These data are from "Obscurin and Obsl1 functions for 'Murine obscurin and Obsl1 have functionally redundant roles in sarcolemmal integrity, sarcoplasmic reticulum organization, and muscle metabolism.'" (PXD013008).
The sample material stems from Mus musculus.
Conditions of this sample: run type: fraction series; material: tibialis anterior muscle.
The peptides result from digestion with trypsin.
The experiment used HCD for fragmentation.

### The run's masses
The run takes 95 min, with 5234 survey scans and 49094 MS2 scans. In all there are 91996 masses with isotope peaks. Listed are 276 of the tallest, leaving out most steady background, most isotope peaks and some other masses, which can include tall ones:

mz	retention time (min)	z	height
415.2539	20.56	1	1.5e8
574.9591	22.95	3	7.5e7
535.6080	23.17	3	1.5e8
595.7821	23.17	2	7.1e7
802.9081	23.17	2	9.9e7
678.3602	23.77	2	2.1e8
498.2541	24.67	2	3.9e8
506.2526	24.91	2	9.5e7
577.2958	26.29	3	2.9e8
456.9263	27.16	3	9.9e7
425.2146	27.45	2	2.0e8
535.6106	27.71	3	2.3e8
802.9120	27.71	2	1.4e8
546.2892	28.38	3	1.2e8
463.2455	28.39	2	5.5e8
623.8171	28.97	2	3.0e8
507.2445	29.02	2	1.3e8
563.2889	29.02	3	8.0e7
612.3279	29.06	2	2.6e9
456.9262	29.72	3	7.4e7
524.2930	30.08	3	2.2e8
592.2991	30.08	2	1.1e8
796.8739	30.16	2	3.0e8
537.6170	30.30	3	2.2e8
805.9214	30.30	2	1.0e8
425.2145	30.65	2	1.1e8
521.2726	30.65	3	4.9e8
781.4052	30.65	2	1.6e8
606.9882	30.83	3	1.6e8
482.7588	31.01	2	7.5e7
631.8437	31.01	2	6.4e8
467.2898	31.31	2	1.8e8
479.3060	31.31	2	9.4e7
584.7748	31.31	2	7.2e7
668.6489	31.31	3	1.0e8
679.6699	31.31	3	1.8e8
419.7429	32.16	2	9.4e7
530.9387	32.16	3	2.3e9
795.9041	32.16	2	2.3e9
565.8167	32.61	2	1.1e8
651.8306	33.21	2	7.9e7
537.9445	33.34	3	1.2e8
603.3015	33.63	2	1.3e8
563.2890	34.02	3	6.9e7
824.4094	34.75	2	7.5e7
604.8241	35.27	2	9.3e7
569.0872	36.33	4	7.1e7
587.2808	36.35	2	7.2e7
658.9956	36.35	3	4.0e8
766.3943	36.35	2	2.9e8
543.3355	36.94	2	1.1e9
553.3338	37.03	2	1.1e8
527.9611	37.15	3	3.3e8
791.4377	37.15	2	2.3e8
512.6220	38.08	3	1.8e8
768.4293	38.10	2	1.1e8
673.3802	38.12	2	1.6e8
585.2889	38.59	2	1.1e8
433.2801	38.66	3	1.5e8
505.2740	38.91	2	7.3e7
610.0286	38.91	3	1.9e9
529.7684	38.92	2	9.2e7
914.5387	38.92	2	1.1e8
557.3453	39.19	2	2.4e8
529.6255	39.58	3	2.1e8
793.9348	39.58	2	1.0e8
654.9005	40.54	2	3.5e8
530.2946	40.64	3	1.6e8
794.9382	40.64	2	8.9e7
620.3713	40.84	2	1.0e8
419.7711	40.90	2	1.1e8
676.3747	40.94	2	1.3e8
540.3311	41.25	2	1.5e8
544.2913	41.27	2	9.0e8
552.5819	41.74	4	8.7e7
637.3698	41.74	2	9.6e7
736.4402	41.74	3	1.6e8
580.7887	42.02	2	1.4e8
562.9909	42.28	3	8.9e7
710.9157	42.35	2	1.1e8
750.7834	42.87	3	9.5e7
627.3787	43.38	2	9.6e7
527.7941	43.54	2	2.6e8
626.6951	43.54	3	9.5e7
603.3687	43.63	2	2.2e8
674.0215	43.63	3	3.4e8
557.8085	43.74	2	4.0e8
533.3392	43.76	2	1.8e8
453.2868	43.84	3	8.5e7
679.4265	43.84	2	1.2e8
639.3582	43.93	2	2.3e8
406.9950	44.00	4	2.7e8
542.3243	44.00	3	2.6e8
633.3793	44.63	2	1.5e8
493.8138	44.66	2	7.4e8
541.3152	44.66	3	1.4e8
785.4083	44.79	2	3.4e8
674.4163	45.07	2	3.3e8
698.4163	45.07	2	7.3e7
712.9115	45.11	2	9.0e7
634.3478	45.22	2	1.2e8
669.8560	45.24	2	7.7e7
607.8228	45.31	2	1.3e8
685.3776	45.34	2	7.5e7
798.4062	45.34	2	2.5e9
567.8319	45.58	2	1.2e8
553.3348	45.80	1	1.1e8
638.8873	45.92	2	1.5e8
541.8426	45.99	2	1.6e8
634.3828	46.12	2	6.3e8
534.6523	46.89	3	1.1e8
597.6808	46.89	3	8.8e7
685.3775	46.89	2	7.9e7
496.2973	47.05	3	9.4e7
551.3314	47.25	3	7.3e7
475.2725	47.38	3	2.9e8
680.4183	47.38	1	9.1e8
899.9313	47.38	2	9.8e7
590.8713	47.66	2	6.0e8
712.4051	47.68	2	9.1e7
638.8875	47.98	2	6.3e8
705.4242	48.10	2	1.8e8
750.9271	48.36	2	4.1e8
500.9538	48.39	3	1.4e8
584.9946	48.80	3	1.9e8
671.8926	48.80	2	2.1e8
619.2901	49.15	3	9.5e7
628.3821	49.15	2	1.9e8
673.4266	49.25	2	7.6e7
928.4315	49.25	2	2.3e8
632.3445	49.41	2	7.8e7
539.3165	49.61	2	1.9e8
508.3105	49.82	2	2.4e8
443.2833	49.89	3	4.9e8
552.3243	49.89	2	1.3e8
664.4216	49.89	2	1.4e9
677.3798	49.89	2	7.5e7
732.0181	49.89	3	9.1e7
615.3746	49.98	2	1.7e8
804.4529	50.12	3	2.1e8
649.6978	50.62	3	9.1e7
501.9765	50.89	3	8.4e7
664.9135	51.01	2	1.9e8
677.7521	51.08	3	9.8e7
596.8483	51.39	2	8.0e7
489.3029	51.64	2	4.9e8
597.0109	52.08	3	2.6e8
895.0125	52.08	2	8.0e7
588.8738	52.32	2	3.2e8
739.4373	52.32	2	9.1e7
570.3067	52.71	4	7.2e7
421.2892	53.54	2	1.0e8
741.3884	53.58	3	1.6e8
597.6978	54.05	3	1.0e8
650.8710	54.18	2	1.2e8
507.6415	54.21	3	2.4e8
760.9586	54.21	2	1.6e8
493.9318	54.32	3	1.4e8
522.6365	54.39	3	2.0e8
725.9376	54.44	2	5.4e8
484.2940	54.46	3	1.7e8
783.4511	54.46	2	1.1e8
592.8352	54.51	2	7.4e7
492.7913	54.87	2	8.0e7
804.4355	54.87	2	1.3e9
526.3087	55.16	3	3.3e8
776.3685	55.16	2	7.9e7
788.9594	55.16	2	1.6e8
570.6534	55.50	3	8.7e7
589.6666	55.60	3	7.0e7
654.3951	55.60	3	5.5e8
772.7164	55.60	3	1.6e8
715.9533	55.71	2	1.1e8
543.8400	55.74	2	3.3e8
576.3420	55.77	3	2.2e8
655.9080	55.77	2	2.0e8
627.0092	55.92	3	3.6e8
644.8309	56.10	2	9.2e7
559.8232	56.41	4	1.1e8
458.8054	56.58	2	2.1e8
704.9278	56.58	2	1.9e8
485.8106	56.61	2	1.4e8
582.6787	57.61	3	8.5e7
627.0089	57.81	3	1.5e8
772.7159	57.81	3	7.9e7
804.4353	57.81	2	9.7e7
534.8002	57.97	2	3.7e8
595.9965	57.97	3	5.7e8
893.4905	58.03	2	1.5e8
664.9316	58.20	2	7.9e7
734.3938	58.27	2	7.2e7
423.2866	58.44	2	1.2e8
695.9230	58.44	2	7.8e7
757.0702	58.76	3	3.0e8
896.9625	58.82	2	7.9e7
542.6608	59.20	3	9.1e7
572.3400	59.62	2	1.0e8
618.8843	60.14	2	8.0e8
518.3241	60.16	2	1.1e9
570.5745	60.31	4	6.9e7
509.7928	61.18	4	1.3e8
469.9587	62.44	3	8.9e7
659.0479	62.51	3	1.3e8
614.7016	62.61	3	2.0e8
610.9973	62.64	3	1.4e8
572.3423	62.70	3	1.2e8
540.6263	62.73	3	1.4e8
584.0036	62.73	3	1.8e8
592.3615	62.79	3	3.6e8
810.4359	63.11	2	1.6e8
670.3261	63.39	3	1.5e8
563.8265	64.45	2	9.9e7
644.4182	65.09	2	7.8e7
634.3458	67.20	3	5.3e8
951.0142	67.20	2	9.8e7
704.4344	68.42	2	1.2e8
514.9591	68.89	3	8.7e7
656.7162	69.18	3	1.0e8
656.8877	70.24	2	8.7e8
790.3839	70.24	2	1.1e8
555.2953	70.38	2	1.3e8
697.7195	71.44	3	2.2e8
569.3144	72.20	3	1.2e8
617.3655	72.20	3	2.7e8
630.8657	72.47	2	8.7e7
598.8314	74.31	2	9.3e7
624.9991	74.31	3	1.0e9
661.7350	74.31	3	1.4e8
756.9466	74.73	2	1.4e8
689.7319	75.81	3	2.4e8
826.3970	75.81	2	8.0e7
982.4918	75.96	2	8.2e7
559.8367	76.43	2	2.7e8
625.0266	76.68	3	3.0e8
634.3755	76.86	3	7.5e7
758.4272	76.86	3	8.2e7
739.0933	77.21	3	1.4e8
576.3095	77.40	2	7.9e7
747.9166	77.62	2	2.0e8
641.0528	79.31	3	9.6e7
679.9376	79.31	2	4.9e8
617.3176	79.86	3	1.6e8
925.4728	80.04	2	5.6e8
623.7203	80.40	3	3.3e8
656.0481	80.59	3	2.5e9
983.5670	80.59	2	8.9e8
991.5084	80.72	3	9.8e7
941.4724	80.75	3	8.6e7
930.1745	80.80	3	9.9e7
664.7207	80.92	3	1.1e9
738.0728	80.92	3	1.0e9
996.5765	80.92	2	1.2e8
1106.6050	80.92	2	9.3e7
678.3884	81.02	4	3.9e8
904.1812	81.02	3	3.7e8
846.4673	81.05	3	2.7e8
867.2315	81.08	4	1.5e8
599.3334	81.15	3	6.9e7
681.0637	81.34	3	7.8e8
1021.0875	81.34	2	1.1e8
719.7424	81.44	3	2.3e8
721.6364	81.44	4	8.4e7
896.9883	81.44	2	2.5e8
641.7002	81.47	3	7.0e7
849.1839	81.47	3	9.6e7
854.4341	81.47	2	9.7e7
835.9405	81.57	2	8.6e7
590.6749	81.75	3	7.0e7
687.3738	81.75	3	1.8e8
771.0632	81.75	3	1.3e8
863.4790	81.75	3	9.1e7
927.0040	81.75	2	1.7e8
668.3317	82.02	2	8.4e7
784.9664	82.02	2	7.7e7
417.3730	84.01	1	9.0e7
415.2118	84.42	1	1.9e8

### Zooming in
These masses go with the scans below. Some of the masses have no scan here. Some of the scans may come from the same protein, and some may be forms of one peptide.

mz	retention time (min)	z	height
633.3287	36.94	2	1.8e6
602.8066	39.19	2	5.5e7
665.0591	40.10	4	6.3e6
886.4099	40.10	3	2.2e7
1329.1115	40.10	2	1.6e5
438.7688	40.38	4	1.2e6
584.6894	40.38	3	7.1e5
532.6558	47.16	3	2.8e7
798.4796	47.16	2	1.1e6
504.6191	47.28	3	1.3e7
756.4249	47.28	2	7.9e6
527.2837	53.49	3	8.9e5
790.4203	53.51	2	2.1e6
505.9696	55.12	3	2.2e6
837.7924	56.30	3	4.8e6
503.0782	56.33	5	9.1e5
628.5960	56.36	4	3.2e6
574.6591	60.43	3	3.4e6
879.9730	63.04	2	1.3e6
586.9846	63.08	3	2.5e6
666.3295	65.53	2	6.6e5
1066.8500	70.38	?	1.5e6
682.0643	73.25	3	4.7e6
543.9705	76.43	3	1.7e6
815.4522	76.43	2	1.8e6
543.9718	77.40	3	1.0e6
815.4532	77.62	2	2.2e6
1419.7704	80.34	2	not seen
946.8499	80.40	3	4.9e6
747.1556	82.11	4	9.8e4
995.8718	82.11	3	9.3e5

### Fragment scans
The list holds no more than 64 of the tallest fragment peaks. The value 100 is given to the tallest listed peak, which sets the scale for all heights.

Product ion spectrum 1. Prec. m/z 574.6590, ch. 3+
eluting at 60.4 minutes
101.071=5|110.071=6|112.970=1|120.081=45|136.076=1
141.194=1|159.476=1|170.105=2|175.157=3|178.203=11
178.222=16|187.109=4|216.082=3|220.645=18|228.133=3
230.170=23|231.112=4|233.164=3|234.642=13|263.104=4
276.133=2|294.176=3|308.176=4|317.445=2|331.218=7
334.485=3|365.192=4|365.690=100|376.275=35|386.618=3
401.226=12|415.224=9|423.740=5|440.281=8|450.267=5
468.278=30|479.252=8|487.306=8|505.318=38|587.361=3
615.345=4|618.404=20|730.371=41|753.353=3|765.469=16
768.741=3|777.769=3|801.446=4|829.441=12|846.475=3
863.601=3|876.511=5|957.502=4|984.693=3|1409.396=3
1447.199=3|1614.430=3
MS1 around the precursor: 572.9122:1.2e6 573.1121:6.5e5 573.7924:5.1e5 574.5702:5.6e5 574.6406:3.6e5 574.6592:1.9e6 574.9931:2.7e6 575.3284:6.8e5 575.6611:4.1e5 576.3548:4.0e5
Candidates:
1. (+229.16)-THFDVQFLEK(+229.16) (99%)
Fragment annotation:
101.071 → Imm-Q
110.071 → Imm-H
120.081 → Imm-F
228.133 → int VQ
230.170 → intact tag
234.642 → b2^2
263.104 → int FD
276.133 → int QF
308.176 → b3^2
331.218 → b1
365.690 → b4^2
376.275 → y1
415.224 → b5^2
440.281 → a2
450.267 → b2-H2O
468.278 → b2
479.252 → b6^2
487.306 → y2-H2O
505.318 → y2
615.345 → b3
618.404 → y3
730.371 → b4
765.469 → y4
801.446 → a5
829.441 → b5
876.511 → y5-NH3
957.502 → b6

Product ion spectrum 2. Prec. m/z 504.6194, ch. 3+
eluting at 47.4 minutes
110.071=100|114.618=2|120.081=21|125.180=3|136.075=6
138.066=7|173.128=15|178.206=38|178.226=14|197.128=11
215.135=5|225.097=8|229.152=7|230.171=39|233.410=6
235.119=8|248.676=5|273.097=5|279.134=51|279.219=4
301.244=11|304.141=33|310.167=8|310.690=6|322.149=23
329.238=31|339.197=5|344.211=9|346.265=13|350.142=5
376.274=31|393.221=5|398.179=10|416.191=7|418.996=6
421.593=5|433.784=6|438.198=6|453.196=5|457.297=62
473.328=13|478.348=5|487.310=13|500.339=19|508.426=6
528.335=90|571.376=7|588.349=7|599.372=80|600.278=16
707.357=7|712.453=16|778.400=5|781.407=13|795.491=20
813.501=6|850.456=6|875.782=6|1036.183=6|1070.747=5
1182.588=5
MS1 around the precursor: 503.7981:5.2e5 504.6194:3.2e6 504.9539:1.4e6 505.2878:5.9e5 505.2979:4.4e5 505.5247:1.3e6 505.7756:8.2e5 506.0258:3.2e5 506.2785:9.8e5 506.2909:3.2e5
Candidates:
1. (+229.16)-VQAALTVPSHPY (99%)
Fragment annotation:
110.071 → Imm-H
136.075 → Imm-Y
197.128 → int VP
225.097 → int SH
230.171 → intact tag
235.119 → int HP
279.134 → y2
301.244 → a1
304.141 → int PSH-H2O
322.149 → int PSH
329.238 → b1
398.179 → y3-H2O
416.191 → y3
457.297 → b2
500.339 → a3
528.335 → b3
571.376 → a4
599.372 → b4
600.278 → y5
712.453 → b5
795.491 → b6-H2O
813.501 → b6

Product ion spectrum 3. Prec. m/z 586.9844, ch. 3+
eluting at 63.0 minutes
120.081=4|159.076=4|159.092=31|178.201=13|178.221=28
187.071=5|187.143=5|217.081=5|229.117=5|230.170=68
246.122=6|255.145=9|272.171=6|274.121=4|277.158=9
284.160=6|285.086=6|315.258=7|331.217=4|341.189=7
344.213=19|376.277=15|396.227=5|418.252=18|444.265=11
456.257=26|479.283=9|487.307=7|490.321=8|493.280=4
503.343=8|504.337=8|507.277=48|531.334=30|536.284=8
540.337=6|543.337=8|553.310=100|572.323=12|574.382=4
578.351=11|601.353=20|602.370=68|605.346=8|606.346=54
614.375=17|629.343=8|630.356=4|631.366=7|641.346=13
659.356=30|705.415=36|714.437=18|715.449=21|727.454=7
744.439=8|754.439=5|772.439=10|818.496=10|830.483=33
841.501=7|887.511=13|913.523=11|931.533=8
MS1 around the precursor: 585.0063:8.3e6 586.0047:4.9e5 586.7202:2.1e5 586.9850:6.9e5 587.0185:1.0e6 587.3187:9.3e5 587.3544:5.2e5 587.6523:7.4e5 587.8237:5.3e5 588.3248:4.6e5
Candidates:
1. (+229.16)-NYVVLSWDPPSPR (99%)
Fragment annotation:
159.092 → Imm-W
230.170 → intact tag
255.145 → y2-NH3
272.171 → y2
277.158 → y5^2
344.213 → b1
456.257 → y4
479.283 → a2
507.277 → b2
536.284 → y5-NH3
553.310 → y5
578.351 → a3
606.346 → b3
705.415 → b4
818.496 → b5

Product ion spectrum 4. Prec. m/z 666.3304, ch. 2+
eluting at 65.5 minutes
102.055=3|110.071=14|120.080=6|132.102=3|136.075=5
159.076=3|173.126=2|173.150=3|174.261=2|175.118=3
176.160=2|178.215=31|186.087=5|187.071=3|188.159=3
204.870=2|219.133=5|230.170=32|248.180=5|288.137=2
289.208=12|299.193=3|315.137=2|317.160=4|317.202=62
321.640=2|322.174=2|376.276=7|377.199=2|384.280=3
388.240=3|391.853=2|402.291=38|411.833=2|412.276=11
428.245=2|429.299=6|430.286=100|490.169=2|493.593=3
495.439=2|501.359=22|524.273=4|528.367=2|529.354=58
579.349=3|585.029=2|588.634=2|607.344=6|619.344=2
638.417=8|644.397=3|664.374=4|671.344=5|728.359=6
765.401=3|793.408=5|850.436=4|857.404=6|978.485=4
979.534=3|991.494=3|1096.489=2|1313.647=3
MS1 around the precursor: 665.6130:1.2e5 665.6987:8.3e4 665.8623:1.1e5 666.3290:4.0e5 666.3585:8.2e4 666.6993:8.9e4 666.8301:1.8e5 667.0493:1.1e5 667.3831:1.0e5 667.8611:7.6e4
Candidates:
1. (+229.16)-M(+15.99)FFGEGQASL (80%)
Fragment annotation:
102.055 → Imm-E
120.080 → Imm-F
132.102 → y1
219.133 → y2
230.170 → intact tag
377.199 → b1
524.273 → b2
607.344 → b3-CH4SO
671.344 → b3
728.359 → b4
793.408 → b5-CH4SO
857.404 → b5
978.485 → b7-CH4SO
1096.489 → b8-NH3

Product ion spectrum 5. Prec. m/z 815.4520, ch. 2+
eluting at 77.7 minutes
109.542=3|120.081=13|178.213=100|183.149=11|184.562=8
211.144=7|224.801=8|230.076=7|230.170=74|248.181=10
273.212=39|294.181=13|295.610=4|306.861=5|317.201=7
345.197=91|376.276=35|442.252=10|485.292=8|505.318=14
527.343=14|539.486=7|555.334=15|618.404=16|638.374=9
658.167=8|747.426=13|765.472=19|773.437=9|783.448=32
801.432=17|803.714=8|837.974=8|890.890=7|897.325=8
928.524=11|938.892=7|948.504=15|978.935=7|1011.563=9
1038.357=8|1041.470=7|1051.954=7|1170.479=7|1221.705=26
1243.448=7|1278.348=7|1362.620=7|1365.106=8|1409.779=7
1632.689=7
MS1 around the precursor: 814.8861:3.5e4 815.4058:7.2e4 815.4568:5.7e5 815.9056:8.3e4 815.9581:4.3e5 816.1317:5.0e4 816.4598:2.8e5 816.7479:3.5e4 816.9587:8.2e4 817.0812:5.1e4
Candidates:
1. (+229.16)-DPLM(+15.99)YFIEK(+229.16) (99%)
Fragment annotation:
120.081 → Imm-F
230.170 → intact tag
317.201 → a1
345.197 → b1
376.276 → y1
442.252 → b2
505.318 → y2
527.343 → a3
555.334 → b3
618.404 → y3
638.374 → b4-CH4SO
765.472 → y4
783.448 → prec-CH4SO^2
801.432 → b5-CH4SO
948.504 → b6-CH4SO
1221.705 → y8-CH4SO

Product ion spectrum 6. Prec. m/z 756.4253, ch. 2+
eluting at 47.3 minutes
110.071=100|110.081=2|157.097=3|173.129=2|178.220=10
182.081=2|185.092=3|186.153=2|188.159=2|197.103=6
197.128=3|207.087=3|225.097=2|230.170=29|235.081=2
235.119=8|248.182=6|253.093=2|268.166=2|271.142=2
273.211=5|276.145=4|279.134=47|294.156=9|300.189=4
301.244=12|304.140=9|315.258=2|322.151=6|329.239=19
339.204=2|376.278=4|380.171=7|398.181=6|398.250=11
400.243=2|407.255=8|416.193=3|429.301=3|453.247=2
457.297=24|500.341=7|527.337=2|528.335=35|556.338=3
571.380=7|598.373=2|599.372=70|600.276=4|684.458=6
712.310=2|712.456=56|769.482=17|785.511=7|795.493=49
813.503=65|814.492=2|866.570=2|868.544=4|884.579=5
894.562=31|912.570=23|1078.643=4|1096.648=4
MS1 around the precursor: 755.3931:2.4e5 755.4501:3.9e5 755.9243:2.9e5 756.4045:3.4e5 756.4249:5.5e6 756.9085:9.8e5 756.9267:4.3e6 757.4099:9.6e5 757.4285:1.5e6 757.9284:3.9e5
Same neutral mass as scan 2, in a different charge state and at about the same time. The peaks in common include that scan's b2, b3, b4, b5, b6, y2, y3 and y5.
Candidates:
1. (+229.16)-VQAALTVPSHPY (99%)
Fragment annotation:
110.071 → Imm-H
157.097 → int PS-CO
182.081 → y1
185.092 → int PS
197.103 → int SH-CO
197.128 → int VP
207.087 → int SH-H2O
225.097 → int SH
230.170 → intact tag
235.119 → int HP
271.142 → int QAA
279.134 → y2
301.244 → a1
304.140 → int PSH-H2O
322.151 → int PSH
329.239 → b1
398.181 → y3-H2O
416.193 → y3
429.301 → a2
457.297 → b2
500.341 → a3
528.335 → b3
571.380 → a4
599.372 → b4
600.276 → y5
684.458 → a5
712.456 → b5
785.511 → a6
795.493 → b6-H2O
813.503 → b6
884.579 → a7
894.562 → b7-H2O
912.570 → b7
1078.643 → b9-H2O
1096.648 → b9

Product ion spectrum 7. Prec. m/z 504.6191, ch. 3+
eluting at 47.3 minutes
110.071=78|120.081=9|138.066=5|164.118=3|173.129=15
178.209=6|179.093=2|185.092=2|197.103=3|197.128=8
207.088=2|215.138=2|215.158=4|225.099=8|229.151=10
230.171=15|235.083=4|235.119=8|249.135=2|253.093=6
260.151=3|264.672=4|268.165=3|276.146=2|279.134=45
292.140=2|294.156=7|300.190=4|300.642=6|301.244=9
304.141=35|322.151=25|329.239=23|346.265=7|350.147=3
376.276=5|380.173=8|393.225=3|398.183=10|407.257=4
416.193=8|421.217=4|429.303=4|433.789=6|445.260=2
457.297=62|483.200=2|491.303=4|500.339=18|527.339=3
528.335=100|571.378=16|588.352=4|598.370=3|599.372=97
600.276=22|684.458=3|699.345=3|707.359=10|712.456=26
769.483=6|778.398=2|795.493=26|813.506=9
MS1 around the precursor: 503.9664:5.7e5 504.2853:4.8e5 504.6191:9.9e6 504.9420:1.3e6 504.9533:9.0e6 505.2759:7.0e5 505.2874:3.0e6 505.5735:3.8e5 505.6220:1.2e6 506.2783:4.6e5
Same neutral mass as scan 6, in a different charge state and at about the same time. Recurring here: scan 6's b2, b3, b4, b5, b6, y2, y3 and y5.
Candidates:
1. (+229.16)-VQAALTVPSHPY (99%)
Fragment annotation:
110.071 → Imm-H
185.092 → int PS
197.103 → int SH-CO
197.128 → int VP
207.088 → int SH-H2O
215.138 → int LT
225.099 → int SH
230.171 → intact tag
235.119 → int HP
279.134 → y2
300.642 → y5^2
301.244 → a1
304.141 → int PSH-H2O
322.151 → int PSH
329.239 → b1
398.183 → y3-H2O
416.193 → y3
421.217 → int VPSH
429.303 → a2
457.297 → b2
500.339 → a3
528.335 → b3
571.378 → a4
599.372 → b4
600.276 → y5
684.458 → a5
699.345 → y6
712.456 → b5
795.493 → b6-H2O
813.506 → b6

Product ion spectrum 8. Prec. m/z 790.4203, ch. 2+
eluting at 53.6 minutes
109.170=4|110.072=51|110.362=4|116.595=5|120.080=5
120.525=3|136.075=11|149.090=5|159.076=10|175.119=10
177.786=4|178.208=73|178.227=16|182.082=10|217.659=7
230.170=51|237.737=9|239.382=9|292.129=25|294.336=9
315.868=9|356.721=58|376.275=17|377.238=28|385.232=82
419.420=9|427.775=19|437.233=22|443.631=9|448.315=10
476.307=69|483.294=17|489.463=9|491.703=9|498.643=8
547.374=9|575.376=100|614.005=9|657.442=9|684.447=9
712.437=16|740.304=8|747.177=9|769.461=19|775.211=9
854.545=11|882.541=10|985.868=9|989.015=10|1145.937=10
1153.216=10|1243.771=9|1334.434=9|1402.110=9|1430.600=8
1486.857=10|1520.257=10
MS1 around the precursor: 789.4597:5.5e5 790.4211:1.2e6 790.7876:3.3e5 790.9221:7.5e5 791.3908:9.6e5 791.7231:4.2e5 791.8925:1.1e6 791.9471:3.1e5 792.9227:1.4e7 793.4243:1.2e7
Candidates:
1. (+229.16)-FVVHGLTTGEQY (99%)
Fragment annotation:
110.072 → Imm-H
120.080 → Imm-F
136.075 → Imm-Y
182.082 → y1
230.170 → intact tag
292.129 → y2-H2O
377.238 → b1
448.315 → a2
476.307 → b2
483.294 → b7-H2O^2
575.376 → b3
712.437 → b4
769.461 → b5
854.545 → a6
882.541 → b6

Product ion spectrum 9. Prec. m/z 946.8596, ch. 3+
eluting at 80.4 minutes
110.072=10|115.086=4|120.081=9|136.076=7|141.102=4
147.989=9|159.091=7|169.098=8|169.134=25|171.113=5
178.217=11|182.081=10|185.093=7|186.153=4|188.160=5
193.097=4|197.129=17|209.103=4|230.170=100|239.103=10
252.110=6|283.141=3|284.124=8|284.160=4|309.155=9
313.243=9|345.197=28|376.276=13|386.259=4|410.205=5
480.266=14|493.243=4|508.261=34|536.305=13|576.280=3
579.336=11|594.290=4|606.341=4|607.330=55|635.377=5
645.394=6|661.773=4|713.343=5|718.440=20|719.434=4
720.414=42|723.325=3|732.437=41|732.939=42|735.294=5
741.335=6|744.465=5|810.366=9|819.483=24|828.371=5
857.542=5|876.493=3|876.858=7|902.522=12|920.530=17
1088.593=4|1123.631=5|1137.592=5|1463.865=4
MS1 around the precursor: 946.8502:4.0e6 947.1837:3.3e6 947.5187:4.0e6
Candidates:
1. (+229.16)-DYVIVTWK(+229.16)PPNTTTESPVIGY (90%)
Fragment annotation:
136.076 → Imm-Y
159.091 → Imm-W
169.134 → int PV-CO
171.113 → int IG
182.081 → y1
185.093 → int SP
197.129 → int PV
230.170 → intact tag
239.103 → y2
284.160 → int SPV
309.155 → int PPN
345.197 → b1
410.205 → int PPNT
480.266 → a2
508.261 → b2
579.336 → a3
607.330 → b3
645.394 → int TWK(+229.16)
720.414 → b4
732.437 → b8^2
732.939 → b8^2 iso1
744.465 → int VTWK(+229.16)
819.483 → b5
902.522 → b6-H2O
920.530 → b6
1088.593 → b7-H2O
1463.865 → b8

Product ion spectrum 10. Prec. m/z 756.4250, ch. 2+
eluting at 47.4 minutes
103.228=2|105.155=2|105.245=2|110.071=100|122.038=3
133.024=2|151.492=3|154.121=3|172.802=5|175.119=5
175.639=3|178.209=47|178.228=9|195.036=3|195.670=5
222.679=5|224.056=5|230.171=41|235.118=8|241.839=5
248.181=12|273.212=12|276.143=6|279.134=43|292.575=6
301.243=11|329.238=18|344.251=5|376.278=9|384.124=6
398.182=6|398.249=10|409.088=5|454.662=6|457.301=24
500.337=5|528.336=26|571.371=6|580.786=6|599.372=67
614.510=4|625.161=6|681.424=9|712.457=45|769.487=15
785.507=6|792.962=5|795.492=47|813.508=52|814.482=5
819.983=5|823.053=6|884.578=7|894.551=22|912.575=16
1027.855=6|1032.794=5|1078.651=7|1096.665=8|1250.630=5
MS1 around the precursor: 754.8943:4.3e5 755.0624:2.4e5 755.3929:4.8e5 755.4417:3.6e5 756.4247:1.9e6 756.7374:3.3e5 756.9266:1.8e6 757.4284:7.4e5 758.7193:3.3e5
The same neutral mass as scan 7, at another charge and at about the same time. Shared peaks include that scan's b1, b2, b3, b4, b5, b6 and y2.
Candidates:
1. (+229.16)-VQAALTVPSHPY (99%)
Fragment annotation:
110.071 → Imm-H
230.171 → intact tag
235.118 → int HP
279.134 → y2
301.243 → a1
329.238 → b1
398.182 → y3-H2O
457.301 → b2
500.337 → a3
528.336 → b3
599.372 → b4
712.457 → b5
785.507 → a6
795.492 → b6-H2O
813.508 → b6
884.578 → a7
894.551 → b7-H2O
912.575 → b7
1078.651 → b9-H2O
1096.665 → b9

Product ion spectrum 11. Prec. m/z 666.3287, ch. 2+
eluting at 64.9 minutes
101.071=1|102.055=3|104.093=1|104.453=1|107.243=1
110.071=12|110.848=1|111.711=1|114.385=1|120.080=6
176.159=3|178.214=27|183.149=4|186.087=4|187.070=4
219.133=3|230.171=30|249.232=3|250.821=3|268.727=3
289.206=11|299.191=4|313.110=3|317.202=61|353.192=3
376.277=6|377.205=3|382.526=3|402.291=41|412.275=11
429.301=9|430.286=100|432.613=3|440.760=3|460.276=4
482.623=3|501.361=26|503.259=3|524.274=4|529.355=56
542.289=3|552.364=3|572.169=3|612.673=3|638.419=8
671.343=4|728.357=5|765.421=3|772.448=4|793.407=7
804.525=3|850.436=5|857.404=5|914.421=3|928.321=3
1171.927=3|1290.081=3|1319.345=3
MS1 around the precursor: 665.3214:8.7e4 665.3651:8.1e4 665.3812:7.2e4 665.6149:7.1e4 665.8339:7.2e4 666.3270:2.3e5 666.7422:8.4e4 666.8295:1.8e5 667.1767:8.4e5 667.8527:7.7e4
Candidates:
1. (+229.16)-M(+15.99)FFGEGQASL (85%)
Fragment annotation:
101.071 → Imm-Q
102.055 → Imm-E
120.080 → Imm-F
219.133 → y2
230.171 → intact tag
377.205 → b1
460.276 → b2-CH4SO
524.274 → b2
671.343 → b3
728.357 → b4
793.407 → b5-CH4SO
857.404 → b5
914.421 → b6

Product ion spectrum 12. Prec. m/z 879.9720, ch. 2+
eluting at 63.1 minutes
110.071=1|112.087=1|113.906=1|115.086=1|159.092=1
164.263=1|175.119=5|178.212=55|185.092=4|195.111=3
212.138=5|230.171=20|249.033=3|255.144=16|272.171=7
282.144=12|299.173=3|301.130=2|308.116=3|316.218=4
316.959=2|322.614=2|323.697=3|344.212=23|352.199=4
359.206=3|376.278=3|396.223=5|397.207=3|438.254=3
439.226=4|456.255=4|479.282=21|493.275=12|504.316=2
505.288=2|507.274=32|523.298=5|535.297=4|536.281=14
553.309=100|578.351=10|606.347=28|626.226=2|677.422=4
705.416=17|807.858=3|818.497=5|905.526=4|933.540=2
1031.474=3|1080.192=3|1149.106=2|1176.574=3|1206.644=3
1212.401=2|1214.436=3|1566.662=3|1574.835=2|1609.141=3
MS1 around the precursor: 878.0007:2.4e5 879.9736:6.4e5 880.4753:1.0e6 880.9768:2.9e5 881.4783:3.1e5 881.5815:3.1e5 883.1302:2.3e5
The same neutral mass as scan 3, in a different charge state and at about the same time. The peaks in common include scan 3's b1, b2, b3, b4, b5, y2, y4 and y5.
Candidates:
1. (+229.16)-NYVVLSWDPPSPR (99%)
Fragment annotation:
112.087 → Imm-R-NH3
159.092 → Imm-W
175.119 → y1
185.092 → int PS
195.111 → int PP
230.171 → intact tag
255.144 → y2-NH3
272.171 → y2
282.144 → int PPS
316.218 → a1
344.212 → b1
359.206 → y3
439.226 → y4-NH3
456.255 → y4
479.282 → a2
507.274 → b2
535.297 → y5-H2O
536.281 → y5-NH3
553.309 → y5
578.351 → a3
606.347 → b3
677.422 → a4
705.416 → b4
818.497 → b5
905.526 → b6
1206.644 → b8

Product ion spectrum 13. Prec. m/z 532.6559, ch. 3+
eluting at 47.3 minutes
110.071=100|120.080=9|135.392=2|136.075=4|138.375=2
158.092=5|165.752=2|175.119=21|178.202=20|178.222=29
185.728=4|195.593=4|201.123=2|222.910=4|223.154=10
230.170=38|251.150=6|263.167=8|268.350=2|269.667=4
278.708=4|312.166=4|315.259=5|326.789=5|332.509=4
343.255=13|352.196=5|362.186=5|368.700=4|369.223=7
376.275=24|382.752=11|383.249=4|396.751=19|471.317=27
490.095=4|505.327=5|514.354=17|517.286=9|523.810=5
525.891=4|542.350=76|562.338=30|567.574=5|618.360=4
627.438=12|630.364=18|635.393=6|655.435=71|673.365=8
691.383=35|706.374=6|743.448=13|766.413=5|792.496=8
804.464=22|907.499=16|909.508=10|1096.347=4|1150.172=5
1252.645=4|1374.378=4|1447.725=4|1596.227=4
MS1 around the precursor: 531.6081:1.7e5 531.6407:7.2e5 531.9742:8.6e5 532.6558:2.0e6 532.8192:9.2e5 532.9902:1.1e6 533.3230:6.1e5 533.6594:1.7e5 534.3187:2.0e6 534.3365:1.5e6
Candidates:
1. (+229.16)-LQAIHLEGEK(+229.16) (99%)
Fragment annotation:
110.071 → Imm-H
223.154 → int IH-CO
230.170 → intact tag
251.150 → int IH
315.259 → a1
343.255 → b1
376.275 → y1
396.751 → b5^2
471.317 → b2
505.327 → y2
514.354 → a3
542.350 → b3
562.338 → y3
618.360 → y9-H2O^2
627.438 → a4
655.435 → b4
673.365 → y4-H2O
691.383 → y4
792.496 → b5
804.464 → y5

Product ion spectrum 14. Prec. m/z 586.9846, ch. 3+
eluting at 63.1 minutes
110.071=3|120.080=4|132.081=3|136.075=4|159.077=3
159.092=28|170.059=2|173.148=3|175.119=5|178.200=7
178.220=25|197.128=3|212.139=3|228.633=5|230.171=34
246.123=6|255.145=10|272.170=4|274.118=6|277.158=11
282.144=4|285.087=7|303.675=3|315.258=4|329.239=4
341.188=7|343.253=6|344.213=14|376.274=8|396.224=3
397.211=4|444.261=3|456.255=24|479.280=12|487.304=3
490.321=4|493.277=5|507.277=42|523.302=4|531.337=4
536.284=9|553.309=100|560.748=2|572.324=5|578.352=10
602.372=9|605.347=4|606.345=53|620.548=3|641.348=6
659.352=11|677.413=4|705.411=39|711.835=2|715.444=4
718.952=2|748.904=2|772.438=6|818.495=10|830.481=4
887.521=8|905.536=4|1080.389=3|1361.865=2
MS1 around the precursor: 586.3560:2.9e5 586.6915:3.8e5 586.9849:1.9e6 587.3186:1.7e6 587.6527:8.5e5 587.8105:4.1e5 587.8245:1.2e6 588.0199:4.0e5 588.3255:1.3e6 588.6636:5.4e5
The same precursor as scan 3 and at about the same time. Shared peaks include that scan's b2, b3, b4, b5, y2, y4, y5 and y5^2.
Candidates:
1. (+229.16)-NYVVLSWDPPSPR (99%)
Fragment annotation:
136.075 → Imm-Y
159.092 → Imm-W
175.119 → y1
228.633 → y4^2
230.171 → intact tag
246.123 → int SW-CO
255.145 → y2-NH3
272.170 → y2
274.118 → int SW
277.158 → y5^2
282.144 → int PPS
344.213 → b1
456.255 → y4
479.280 → a2
507.277 → b2
536.284 → y5-NH3
553.309 → y5
578.352 → a3
606.345 → b3
677.413 → a4
705.411 → b4
818.495 → b5
887.521 → b6-H2O
905.536 → b6

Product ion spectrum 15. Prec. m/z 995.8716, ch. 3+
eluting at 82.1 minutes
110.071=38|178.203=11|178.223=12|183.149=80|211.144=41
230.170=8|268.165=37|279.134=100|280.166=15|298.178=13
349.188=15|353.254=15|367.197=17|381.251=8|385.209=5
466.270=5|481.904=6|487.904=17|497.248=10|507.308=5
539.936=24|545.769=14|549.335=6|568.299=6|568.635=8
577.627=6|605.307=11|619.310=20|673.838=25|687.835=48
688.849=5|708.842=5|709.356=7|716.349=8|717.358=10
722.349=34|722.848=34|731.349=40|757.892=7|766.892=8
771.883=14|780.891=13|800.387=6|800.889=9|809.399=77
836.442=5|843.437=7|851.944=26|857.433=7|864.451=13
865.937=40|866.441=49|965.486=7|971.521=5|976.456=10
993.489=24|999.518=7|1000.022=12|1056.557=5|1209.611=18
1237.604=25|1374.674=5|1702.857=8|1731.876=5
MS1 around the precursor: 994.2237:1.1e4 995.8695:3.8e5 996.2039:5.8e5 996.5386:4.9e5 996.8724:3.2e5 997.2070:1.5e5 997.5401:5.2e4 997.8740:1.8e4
Candidates:
1. (+229.16)-YRGEEEPFHSVGLPIGLPLSSVIPY (99%)
Fragment annotation:
110.071 → Imm-H
183.149 → int LP-CO
211.144 → int LP
230.170 → intact tag
268.165 → int GLP
279.134 → y2
280.166 → int PLS-H2O
298.178 → int PLS
381.251 → int GLPI
385.209 → int PLSS
497.248 → b6^2
545.769 → b7^2
549.335 → b2
619.310 → b8^2
687.835 → b9^2
722.349 → b10-H2O^2
722.848 → b10-NH3^2
731.349 → b10^2
771.883 → b11-H2O^2
780.891 → b11^2
800.387 → b12-H2O^2
800.889 → b12-NH3^2
809.399 → b12^2
836.442 → a5
857.433 → b13-NH3^2
864.451 → b5
865.937 → b13^2
866.441 → b13^2 iso1
965.486 → a6
976.456 → b6-NH3
993.489 → b6
999.518 → b16^2
1000.022 → b16^2 iso1
1209.611 → a8
1237.604 → b8
1374.674 → b9

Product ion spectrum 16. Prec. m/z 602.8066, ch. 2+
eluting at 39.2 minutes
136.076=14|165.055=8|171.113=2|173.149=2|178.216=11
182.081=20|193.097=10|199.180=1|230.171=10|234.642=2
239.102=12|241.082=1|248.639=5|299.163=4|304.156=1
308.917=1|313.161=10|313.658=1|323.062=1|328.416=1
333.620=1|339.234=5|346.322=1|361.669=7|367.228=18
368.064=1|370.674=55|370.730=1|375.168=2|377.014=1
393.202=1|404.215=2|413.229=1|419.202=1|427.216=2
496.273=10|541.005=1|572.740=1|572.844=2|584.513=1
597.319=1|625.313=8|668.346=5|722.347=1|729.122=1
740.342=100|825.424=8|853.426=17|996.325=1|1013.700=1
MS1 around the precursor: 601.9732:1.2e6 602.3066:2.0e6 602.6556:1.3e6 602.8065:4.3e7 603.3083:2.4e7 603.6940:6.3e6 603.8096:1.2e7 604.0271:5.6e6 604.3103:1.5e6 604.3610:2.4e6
Candidates:
1. (+229.16)-HEEDLLGY (99%)
Fragment annotation:
136.076 → Imm-Y
171.113 → int LG
182.081 → y1
230.171 → intact tag
239.102 → y2
339.234 → a1
361.669 → b4-H2O^2
367.228 → b1
370.674 → b4^2
427.216 → b5^2
496.273 → b2
597.319 → a3
625.313 → b3
740.342 → b4
853.426 → b5

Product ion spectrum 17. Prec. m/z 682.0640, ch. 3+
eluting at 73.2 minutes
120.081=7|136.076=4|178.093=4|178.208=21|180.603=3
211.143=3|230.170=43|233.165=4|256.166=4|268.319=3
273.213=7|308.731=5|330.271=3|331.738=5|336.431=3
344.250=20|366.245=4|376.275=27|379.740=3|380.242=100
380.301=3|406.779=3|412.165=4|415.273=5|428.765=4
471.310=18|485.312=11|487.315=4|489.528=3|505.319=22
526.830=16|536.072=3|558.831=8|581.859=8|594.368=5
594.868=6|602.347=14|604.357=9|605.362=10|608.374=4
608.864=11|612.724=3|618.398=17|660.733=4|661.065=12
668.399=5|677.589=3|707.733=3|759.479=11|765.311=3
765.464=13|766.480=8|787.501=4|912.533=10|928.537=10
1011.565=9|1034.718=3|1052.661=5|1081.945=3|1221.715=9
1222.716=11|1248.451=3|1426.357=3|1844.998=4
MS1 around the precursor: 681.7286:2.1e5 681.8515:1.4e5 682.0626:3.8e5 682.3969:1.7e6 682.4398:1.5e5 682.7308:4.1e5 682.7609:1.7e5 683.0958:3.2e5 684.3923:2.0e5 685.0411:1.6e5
Relative to scan 5, the neutral mass is about 414.28 Da heavier. Recurring here: scan 5's y1, y2, y3 and y4. Moved by the same mass: scan 5's b1 to 759.479 (b3 here).
Candidates:
1. (+229.16)-GK(+229.16)DPLM(+15.99)YFIEK(+229.16) (99%)
Fragment annotation:
120.081 → Imm-F
136.076 → Imm-Y
230.170 → intact tag
376.275 → y1
380.242 → b3^2
428.765 → b4^2
485.312 → b5^2
487.315 → y2-H2O
505.319 → y2
558.831 → b6^2
618.398 → y3
660.733 → prec-CH4SO^3
759.479 → b3
765.464 → y4
928.537 → y5
1011.565 → y6-CH4SO
1221.715 → y8-CH4SO
1222.716 → y8-CH4SO iso1

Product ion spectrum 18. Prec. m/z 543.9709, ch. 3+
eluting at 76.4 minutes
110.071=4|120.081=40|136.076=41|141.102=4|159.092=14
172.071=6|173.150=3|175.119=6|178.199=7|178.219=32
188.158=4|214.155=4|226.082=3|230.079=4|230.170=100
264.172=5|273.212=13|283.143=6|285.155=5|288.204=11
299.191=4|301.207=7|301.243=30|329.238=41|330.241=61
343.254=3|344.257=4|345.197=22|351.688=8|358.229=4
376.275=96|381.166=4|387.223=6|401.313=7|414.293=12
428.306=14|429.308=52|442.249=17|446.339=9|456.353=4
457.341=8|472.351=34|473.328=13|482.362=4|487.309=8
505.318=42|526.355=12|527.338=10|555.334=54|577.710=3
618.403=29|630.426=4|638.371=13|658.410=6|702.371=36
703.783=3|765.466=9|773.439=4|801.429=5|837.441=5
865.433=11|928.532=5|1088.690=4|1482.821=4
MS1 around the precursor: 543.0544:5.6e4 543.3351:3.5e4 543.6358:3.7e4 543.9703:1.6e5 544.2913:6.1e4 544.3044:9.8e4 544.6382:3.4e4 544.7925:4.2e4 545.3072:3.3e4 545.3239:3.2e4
Same neutral mass as scan 5, in a different charge state. Recurring here: that scan's b1, b2, b3, y1, y2, y3 and y4.
Candidates:
1. (+229.16)-DPLM(+15.99)YFIEK(+229.16) (99%)
Fragment annotation:
120.081 → Imm-F
136.076 → Imm-Y
230.170 → intact tag
345.197 → b1
376.275 → y1
442.249 → b2
487.309 → y2-H2O
505.318 → y2
527.338 → a3
555.334 → b3
618.403 → y3
638.371 → b4-CH4SO
702.371 → b4
765.466 → y4
801.429 → b5-CH4SO
837.441 → a5
865.433 → b5
928.532 → y5

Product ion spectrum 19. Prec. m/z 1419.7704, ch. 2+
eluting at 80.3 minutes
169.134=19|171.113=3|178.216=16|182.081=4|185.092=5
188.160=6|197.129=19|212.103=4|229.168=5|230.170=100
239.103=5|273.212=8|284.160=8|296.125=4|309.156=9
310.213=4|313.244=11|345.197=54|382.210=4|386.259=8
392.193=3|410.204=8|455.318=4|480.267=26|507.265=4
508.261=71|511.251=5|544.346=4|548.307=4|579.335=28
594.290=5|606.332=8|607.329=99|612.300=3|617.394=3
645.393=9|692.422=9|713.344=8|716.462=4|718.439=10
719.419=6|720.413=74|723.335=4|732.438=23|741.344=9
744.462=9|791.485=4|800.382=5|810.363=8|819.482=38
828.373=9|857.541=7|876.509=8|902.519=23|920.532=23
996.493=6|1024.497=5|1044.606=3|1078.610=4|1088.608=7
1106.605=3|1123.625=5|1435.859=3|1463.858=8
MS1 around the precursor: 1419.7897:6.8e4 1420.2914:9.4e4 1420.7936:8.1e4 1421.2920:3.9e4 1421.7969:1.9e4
The same neutral mass as scan 9, in a different charge state and at about the same time. Shared peaks include scan 9's b2, b3, b4, b5, b6, b8, y1 and y2.
Candidates:
1. (+229.16)-DYVIVTWK(+229.16)PPNTTTESPVIGY (99%)
Fragment annotation:
169.134 → int PV-CO
171.113 → int IG
182.081 → y1
185.092 → int SP
197.129 → int PV
212.103 → int PN
230.170 → intact tag
239.103 → y2
284.160 → int SPV
309.156 → int PPN
310.213 → int PVI
345.197 → b1
410.204 → int PPNT
455.318 → int K(+229.16)P
480.267 → a2
508.261 → b2
511.251 → int PPNTT
544.346 → int WK(+229.16)
548.307 → y5
579.335 → a3
607.329 → b3
612.300 → int PPNTTT
645.393 → int TWK(+229.16)
692.422 → a4
720.413 → b4
744.462 → int VTWK(+229.16)
791.485 → a5
819.482 → b5
902.519 → b6-H2O
920.532 → b6
1078.610 → a7
1088.608 → b7-H2O
1106.605 → b7
1463.858 → b8

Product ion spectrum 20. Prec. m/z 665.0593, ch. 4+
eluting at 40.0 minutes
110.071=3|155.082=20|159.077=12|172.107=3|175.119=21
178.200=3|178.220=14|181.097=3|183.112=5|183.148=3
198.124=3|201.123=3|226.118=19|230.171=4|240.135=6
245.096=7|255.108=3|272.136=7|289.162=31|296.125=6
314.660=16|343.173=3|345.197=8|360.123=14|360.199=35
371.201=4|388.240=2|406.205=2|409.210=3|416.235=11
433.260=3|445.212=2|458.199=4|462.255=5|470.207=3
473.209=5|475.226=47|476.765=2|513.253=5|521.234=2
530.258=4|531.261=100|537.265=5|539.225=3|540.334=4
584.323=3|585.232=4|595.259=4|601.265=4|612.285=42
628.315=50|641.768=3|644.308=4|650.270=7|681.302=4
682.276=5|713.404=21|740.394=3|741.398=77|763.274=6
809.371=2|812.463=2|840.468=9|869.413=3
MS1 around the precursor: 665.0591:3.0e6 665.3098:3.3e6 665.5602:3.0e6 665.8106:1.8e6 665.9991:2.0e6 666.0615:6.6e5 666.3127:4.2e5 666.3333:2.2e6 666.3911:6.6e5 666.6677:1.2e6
Candidates:
1. (+229.16)-DADPLVTGAPGAPM(+15.99)DLQC(+47.98)HDANR (85%)
Fragment annotation:
110.071 → Imm-H
155.082 → int PG
159.077 → int TG
175.119 → y1
183.112 → int VT-H2O
201.123 → int VT
226.118 → int GAP
230.171 → intact tag
245.096 → int PM(+15.99)
272.136 → y2-NH3
289.162 → y2
343.173 → y3-NH3
345.197 → b1
360.123 → int PM(+15.99)D
360.199 → y3
388.240 → a2
416.235 → b2
458.199 → y4-NH3
470.207 → int PGAPM(+15.99)
473.209 → int PM(+15.99)DL
475.226 → y4
513.253 → b3-H2O
531.261 → b3
585.232 → int PGAPM(+15.99)D
595.259 → y5-NH3
601.265 → int PM(+15.99)DLQ
612.285 → y5
628.315 → b4
650.270 → y11-CH4SO^2
682.276 → y11^2
713.404 → a5
741.398 → b5
763.274 → y6
840.468 → b6

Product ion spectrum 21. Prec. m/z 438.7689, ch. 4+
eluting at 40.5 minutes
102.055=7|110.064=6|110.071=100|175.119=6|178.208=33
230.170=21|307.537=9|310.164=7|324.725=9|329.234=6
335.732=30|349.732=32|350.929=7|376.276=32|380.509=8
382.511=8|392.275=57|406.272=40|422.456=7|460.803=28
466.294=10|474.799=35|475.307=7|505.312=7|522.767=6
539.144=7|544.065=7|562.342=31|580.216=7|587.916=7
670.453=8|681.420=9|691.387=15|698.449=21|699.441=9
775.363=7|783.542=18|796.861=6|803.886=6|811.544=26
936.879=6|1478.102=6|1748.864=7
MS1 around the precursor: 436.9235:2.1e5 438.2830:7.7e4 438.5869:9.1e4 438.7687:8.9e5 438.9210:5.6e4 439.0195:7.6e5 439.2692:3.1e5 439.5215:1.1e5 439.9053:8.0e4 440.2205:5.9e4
Relative to scan 13, this peptide measures about 156.10 Da heavier. The peaks in common include that scan's y1, y3 and y4. Shifted by that mass, divided by the ion's charge: scan 13's b3 to 698.449 (b4 here), b4 to 811.544 (b5 here), b5^2 to 474.799 (b6^2 here).
Candidates:
1. (+229.16)-RLQAIHLEGEK(+229.16) (99%)
Fragment annotation:
102.055 → Imm-E
110.071 → Imm-H
230.170 → intact tag
349.732 → b4^2
376.276 → y1
406.272 → b5^2
466.294 → b6-NH3^2
474.799 → b6^2
505.312 → y2
562.342 → y3
670.453 → a4
681.420 → b4-NH3
691.387 → y4
698.449 → b4
783.542 → a5
811.544 → b5

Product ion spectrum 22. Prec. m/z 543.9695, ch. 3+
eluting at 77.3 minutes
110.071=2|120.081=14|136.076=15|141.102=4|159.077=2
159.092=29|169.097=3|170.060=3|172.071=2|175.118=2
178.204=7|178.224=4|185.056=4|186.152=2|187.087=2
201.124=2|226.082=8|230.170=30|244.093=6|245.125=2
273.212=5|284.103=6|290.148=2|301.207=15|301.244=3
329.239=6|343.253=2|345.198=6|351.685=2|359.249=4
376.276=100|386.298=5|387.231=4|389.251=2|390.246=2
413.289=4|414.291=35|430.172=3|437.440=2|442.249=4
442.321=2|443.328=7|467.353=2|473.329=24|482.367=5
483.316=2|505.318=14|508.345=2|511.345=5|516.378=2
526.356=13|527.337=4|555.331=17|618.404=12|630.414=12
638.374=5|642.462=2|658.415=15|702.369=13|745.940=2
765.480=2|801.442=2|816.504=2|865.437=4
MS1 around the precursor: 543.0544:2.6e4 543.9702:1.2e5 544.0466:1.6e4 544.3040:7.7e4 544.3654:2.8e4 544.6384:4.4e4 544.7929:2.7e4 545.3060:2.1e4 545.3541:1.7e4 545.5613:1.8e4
The same neutral mass as scan 5, at another charge and at about the same time. Recurring here: scan 5's b1, b2, b3, y1, y2, y3 and y4.
Candidates:
1. (+229.16)-DPLM(+15.99)YFIEK(+229.16) (99%)
Fragment annotation:
120.081 → Imm-F
136.076 → Imm-Y
230.170 → intact tag
345.198 → b1
359.249 → y1-NH3
376.276 → y1
442.249 → b2
505.318 → y2
527.337 → a3
555.331 → b3
618.404 → y3
638.374 → b4-CH4SO
702.369 → b4
765.480 → y4
865.437 → b5

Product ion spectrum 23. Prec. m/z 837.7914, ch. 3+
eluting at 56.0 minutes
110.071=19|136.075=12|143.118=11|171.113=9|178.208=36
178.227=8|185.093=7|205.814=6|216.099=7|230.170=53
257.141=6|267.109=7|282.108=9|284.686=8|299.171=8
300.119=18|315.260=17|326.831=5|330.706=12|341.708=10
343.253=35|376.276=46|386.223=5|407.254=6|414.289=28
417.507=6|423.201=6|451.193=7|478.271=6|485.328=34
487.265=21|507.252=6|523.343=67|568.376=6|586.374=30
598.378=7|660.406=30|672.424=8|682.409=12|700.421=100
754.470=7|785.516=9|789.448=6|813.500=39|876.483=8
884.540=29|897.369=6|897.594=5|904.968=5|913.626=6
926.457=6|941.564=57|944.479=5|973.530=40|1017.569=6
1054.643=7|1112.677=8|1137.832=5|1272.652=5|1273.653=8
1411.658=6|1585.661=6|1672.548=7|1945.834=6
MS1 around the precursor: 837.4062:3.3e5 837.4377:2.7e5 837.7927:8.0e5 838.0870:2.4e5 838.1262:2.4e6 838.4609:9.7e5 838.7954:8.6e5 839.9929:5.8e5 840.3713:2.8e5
Candidates:
1. (+229.16)-IAATNLAGIGQPSDPSEHFK(+229.16) (99%)
Fragment annotation:
110.071 → Imm-H
143.118 → int GI-CO
171.113 → int GI
185.093 → int PS
216.099 → int TN
230.170 → intact tag
267.109 → int EH
282.108 → int PSD-H2O
299.171 → int NLA
300.119 → int PSD
315.260 → a1
330.706 → y3^2
343.253 → b1
376.276 → y1
386.223 → y4-H2O^2
414.289 → b2
451.193 → int PSEH
478.271 → y6-H2O^2
485.328 → b3
487.265 → y6^2
523.343 → y2
568.376 → b4-H2O
586.374 → b4
660.406 → y3
672.424 → a5
682.409 → b5-H2O
700.421 → b5
789.448 → y4
813.500 → b6
876.483 → y5
884.540 → b7
941.564 → b8
973.530 → y6
1054.643 → b9
1272.652 → y9

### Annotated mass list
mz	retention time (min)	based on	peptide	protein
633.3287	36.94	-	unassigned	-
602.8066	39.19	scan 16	(+229.16)-HEEDLLGY	Myom2
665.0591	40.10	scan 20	(+229.16)-DADPLVTGAPGAPM(+15.99)DLQC(+47.98)HDANR	Myom2
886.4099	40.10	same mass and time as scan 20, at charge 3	(+229.16)-DADPLVTGAPGAPM(+15.99)DLQC(+47.98)HDANR	Myom2
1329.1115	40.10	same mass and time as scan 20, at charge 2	(+229.16)-DADPLVTGAPGAPM(+15.99)DLQC(+47.98)HDANR	Myom2
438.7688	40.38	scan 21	(+229.16)-RLQAIHLEGEK(+229.16)	Myom2
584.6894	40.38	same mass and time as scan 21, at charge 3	(+229.16)-RLQAIHLEGEK(+229.16)	Myom2
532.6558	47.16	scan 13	(+229.16)-LQAIHLEGEK(+229.16)	Myom2
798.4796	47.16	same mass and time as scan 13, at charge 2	(+229.16)-LQAIHLEGEK(+229.16)	Myom2
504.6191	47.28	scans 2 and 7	(+229.16)-VQAALTVPSHPY	Myom2
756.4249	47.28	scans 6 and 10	(+229.16)-VQAALTVPSHPY	Myom2
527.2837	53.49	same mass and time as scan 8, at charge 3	(+229.16)-FVVHGLTTGEQY	Myom2
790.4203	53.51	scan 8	(+229.16)-FVVHGLTTGEQY	Myom2
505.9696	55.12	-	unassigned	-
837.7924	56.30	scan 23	(+229.16)-IAATNLAGIGQPSDPSEHFK(+229.16)	Myom2
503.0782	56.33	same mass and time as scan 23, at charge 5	(+229.16)-IAATNLAGIGQPSDPSEHFK(+229.16)	Myom2
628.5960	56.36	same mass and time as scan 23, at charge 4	(+229.16)-IAATNLAGIGQPSDPSEHFK(+229.16)	Myom2
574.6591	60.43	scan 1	(+229.16)-THFDVQFLEK(+229.16)	Myom2
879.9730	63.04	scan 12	(+229.16)-NYVVLSWDPPSPR	Myom2
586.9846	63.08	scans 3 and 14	(+229.16)-NYVVLSWDPPSPR	Myom2
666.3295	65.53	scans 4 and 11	(+229.16)-M(+15.99)FFGEGQASL	Myom2
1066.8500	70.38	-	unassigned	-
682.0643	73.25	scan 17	(+229.16)-GK(+229.16)DPLM(+15.99)YFIEK(+229.16)	Myom2
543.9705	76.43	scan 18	(+229.16)-DPLM(+15.99)YFIEK(+229.16)	Myom2
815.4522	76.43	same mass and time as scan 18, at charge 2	(+229.16)-DPLM(+15.99)YFIEK(+229.16)	Myom2
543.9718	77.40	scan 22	(+229.16)-DPLM(+15.99)YFIEK(+229.16)	Myom2
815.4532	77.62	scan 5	(+229.16)-DPLM(+15.99)YFIEK(+229.16)	Myom2
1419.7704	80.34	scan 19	(+229.16)-DYVIVTWK(+229.16)PPNTTTESPVIGY	Myom2
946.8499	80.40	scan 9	(+229.16)-DYVIVTWK(+229.16)PPNTTTESPVIGY	Myom2
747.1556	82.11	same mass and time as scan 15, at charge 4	(+229.16)-YRGEEEPFHSVGLPIGLPLSSVIPY	Myom2
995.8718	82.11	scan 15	(+229.16)-YRGEEEPFHSVGLPIGLPLSSVIPY	Myom2

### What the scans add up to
- Scans 1, 2, 3, 5, 6, 7, 8, 9, 10, 11, 12, 13, 14, 15, 16, 17, 18, 19, 20, 21, 22 and 23: 14 peptides of Myomesin 2 (Myom2, Q14BI5). These scans cover residues 249-283, 331-340, 374-417, 485-495, 525-548, 637-644, 669-680, 704-715 and 785-804 of its 1463 residues. Scan 4 may belong here too.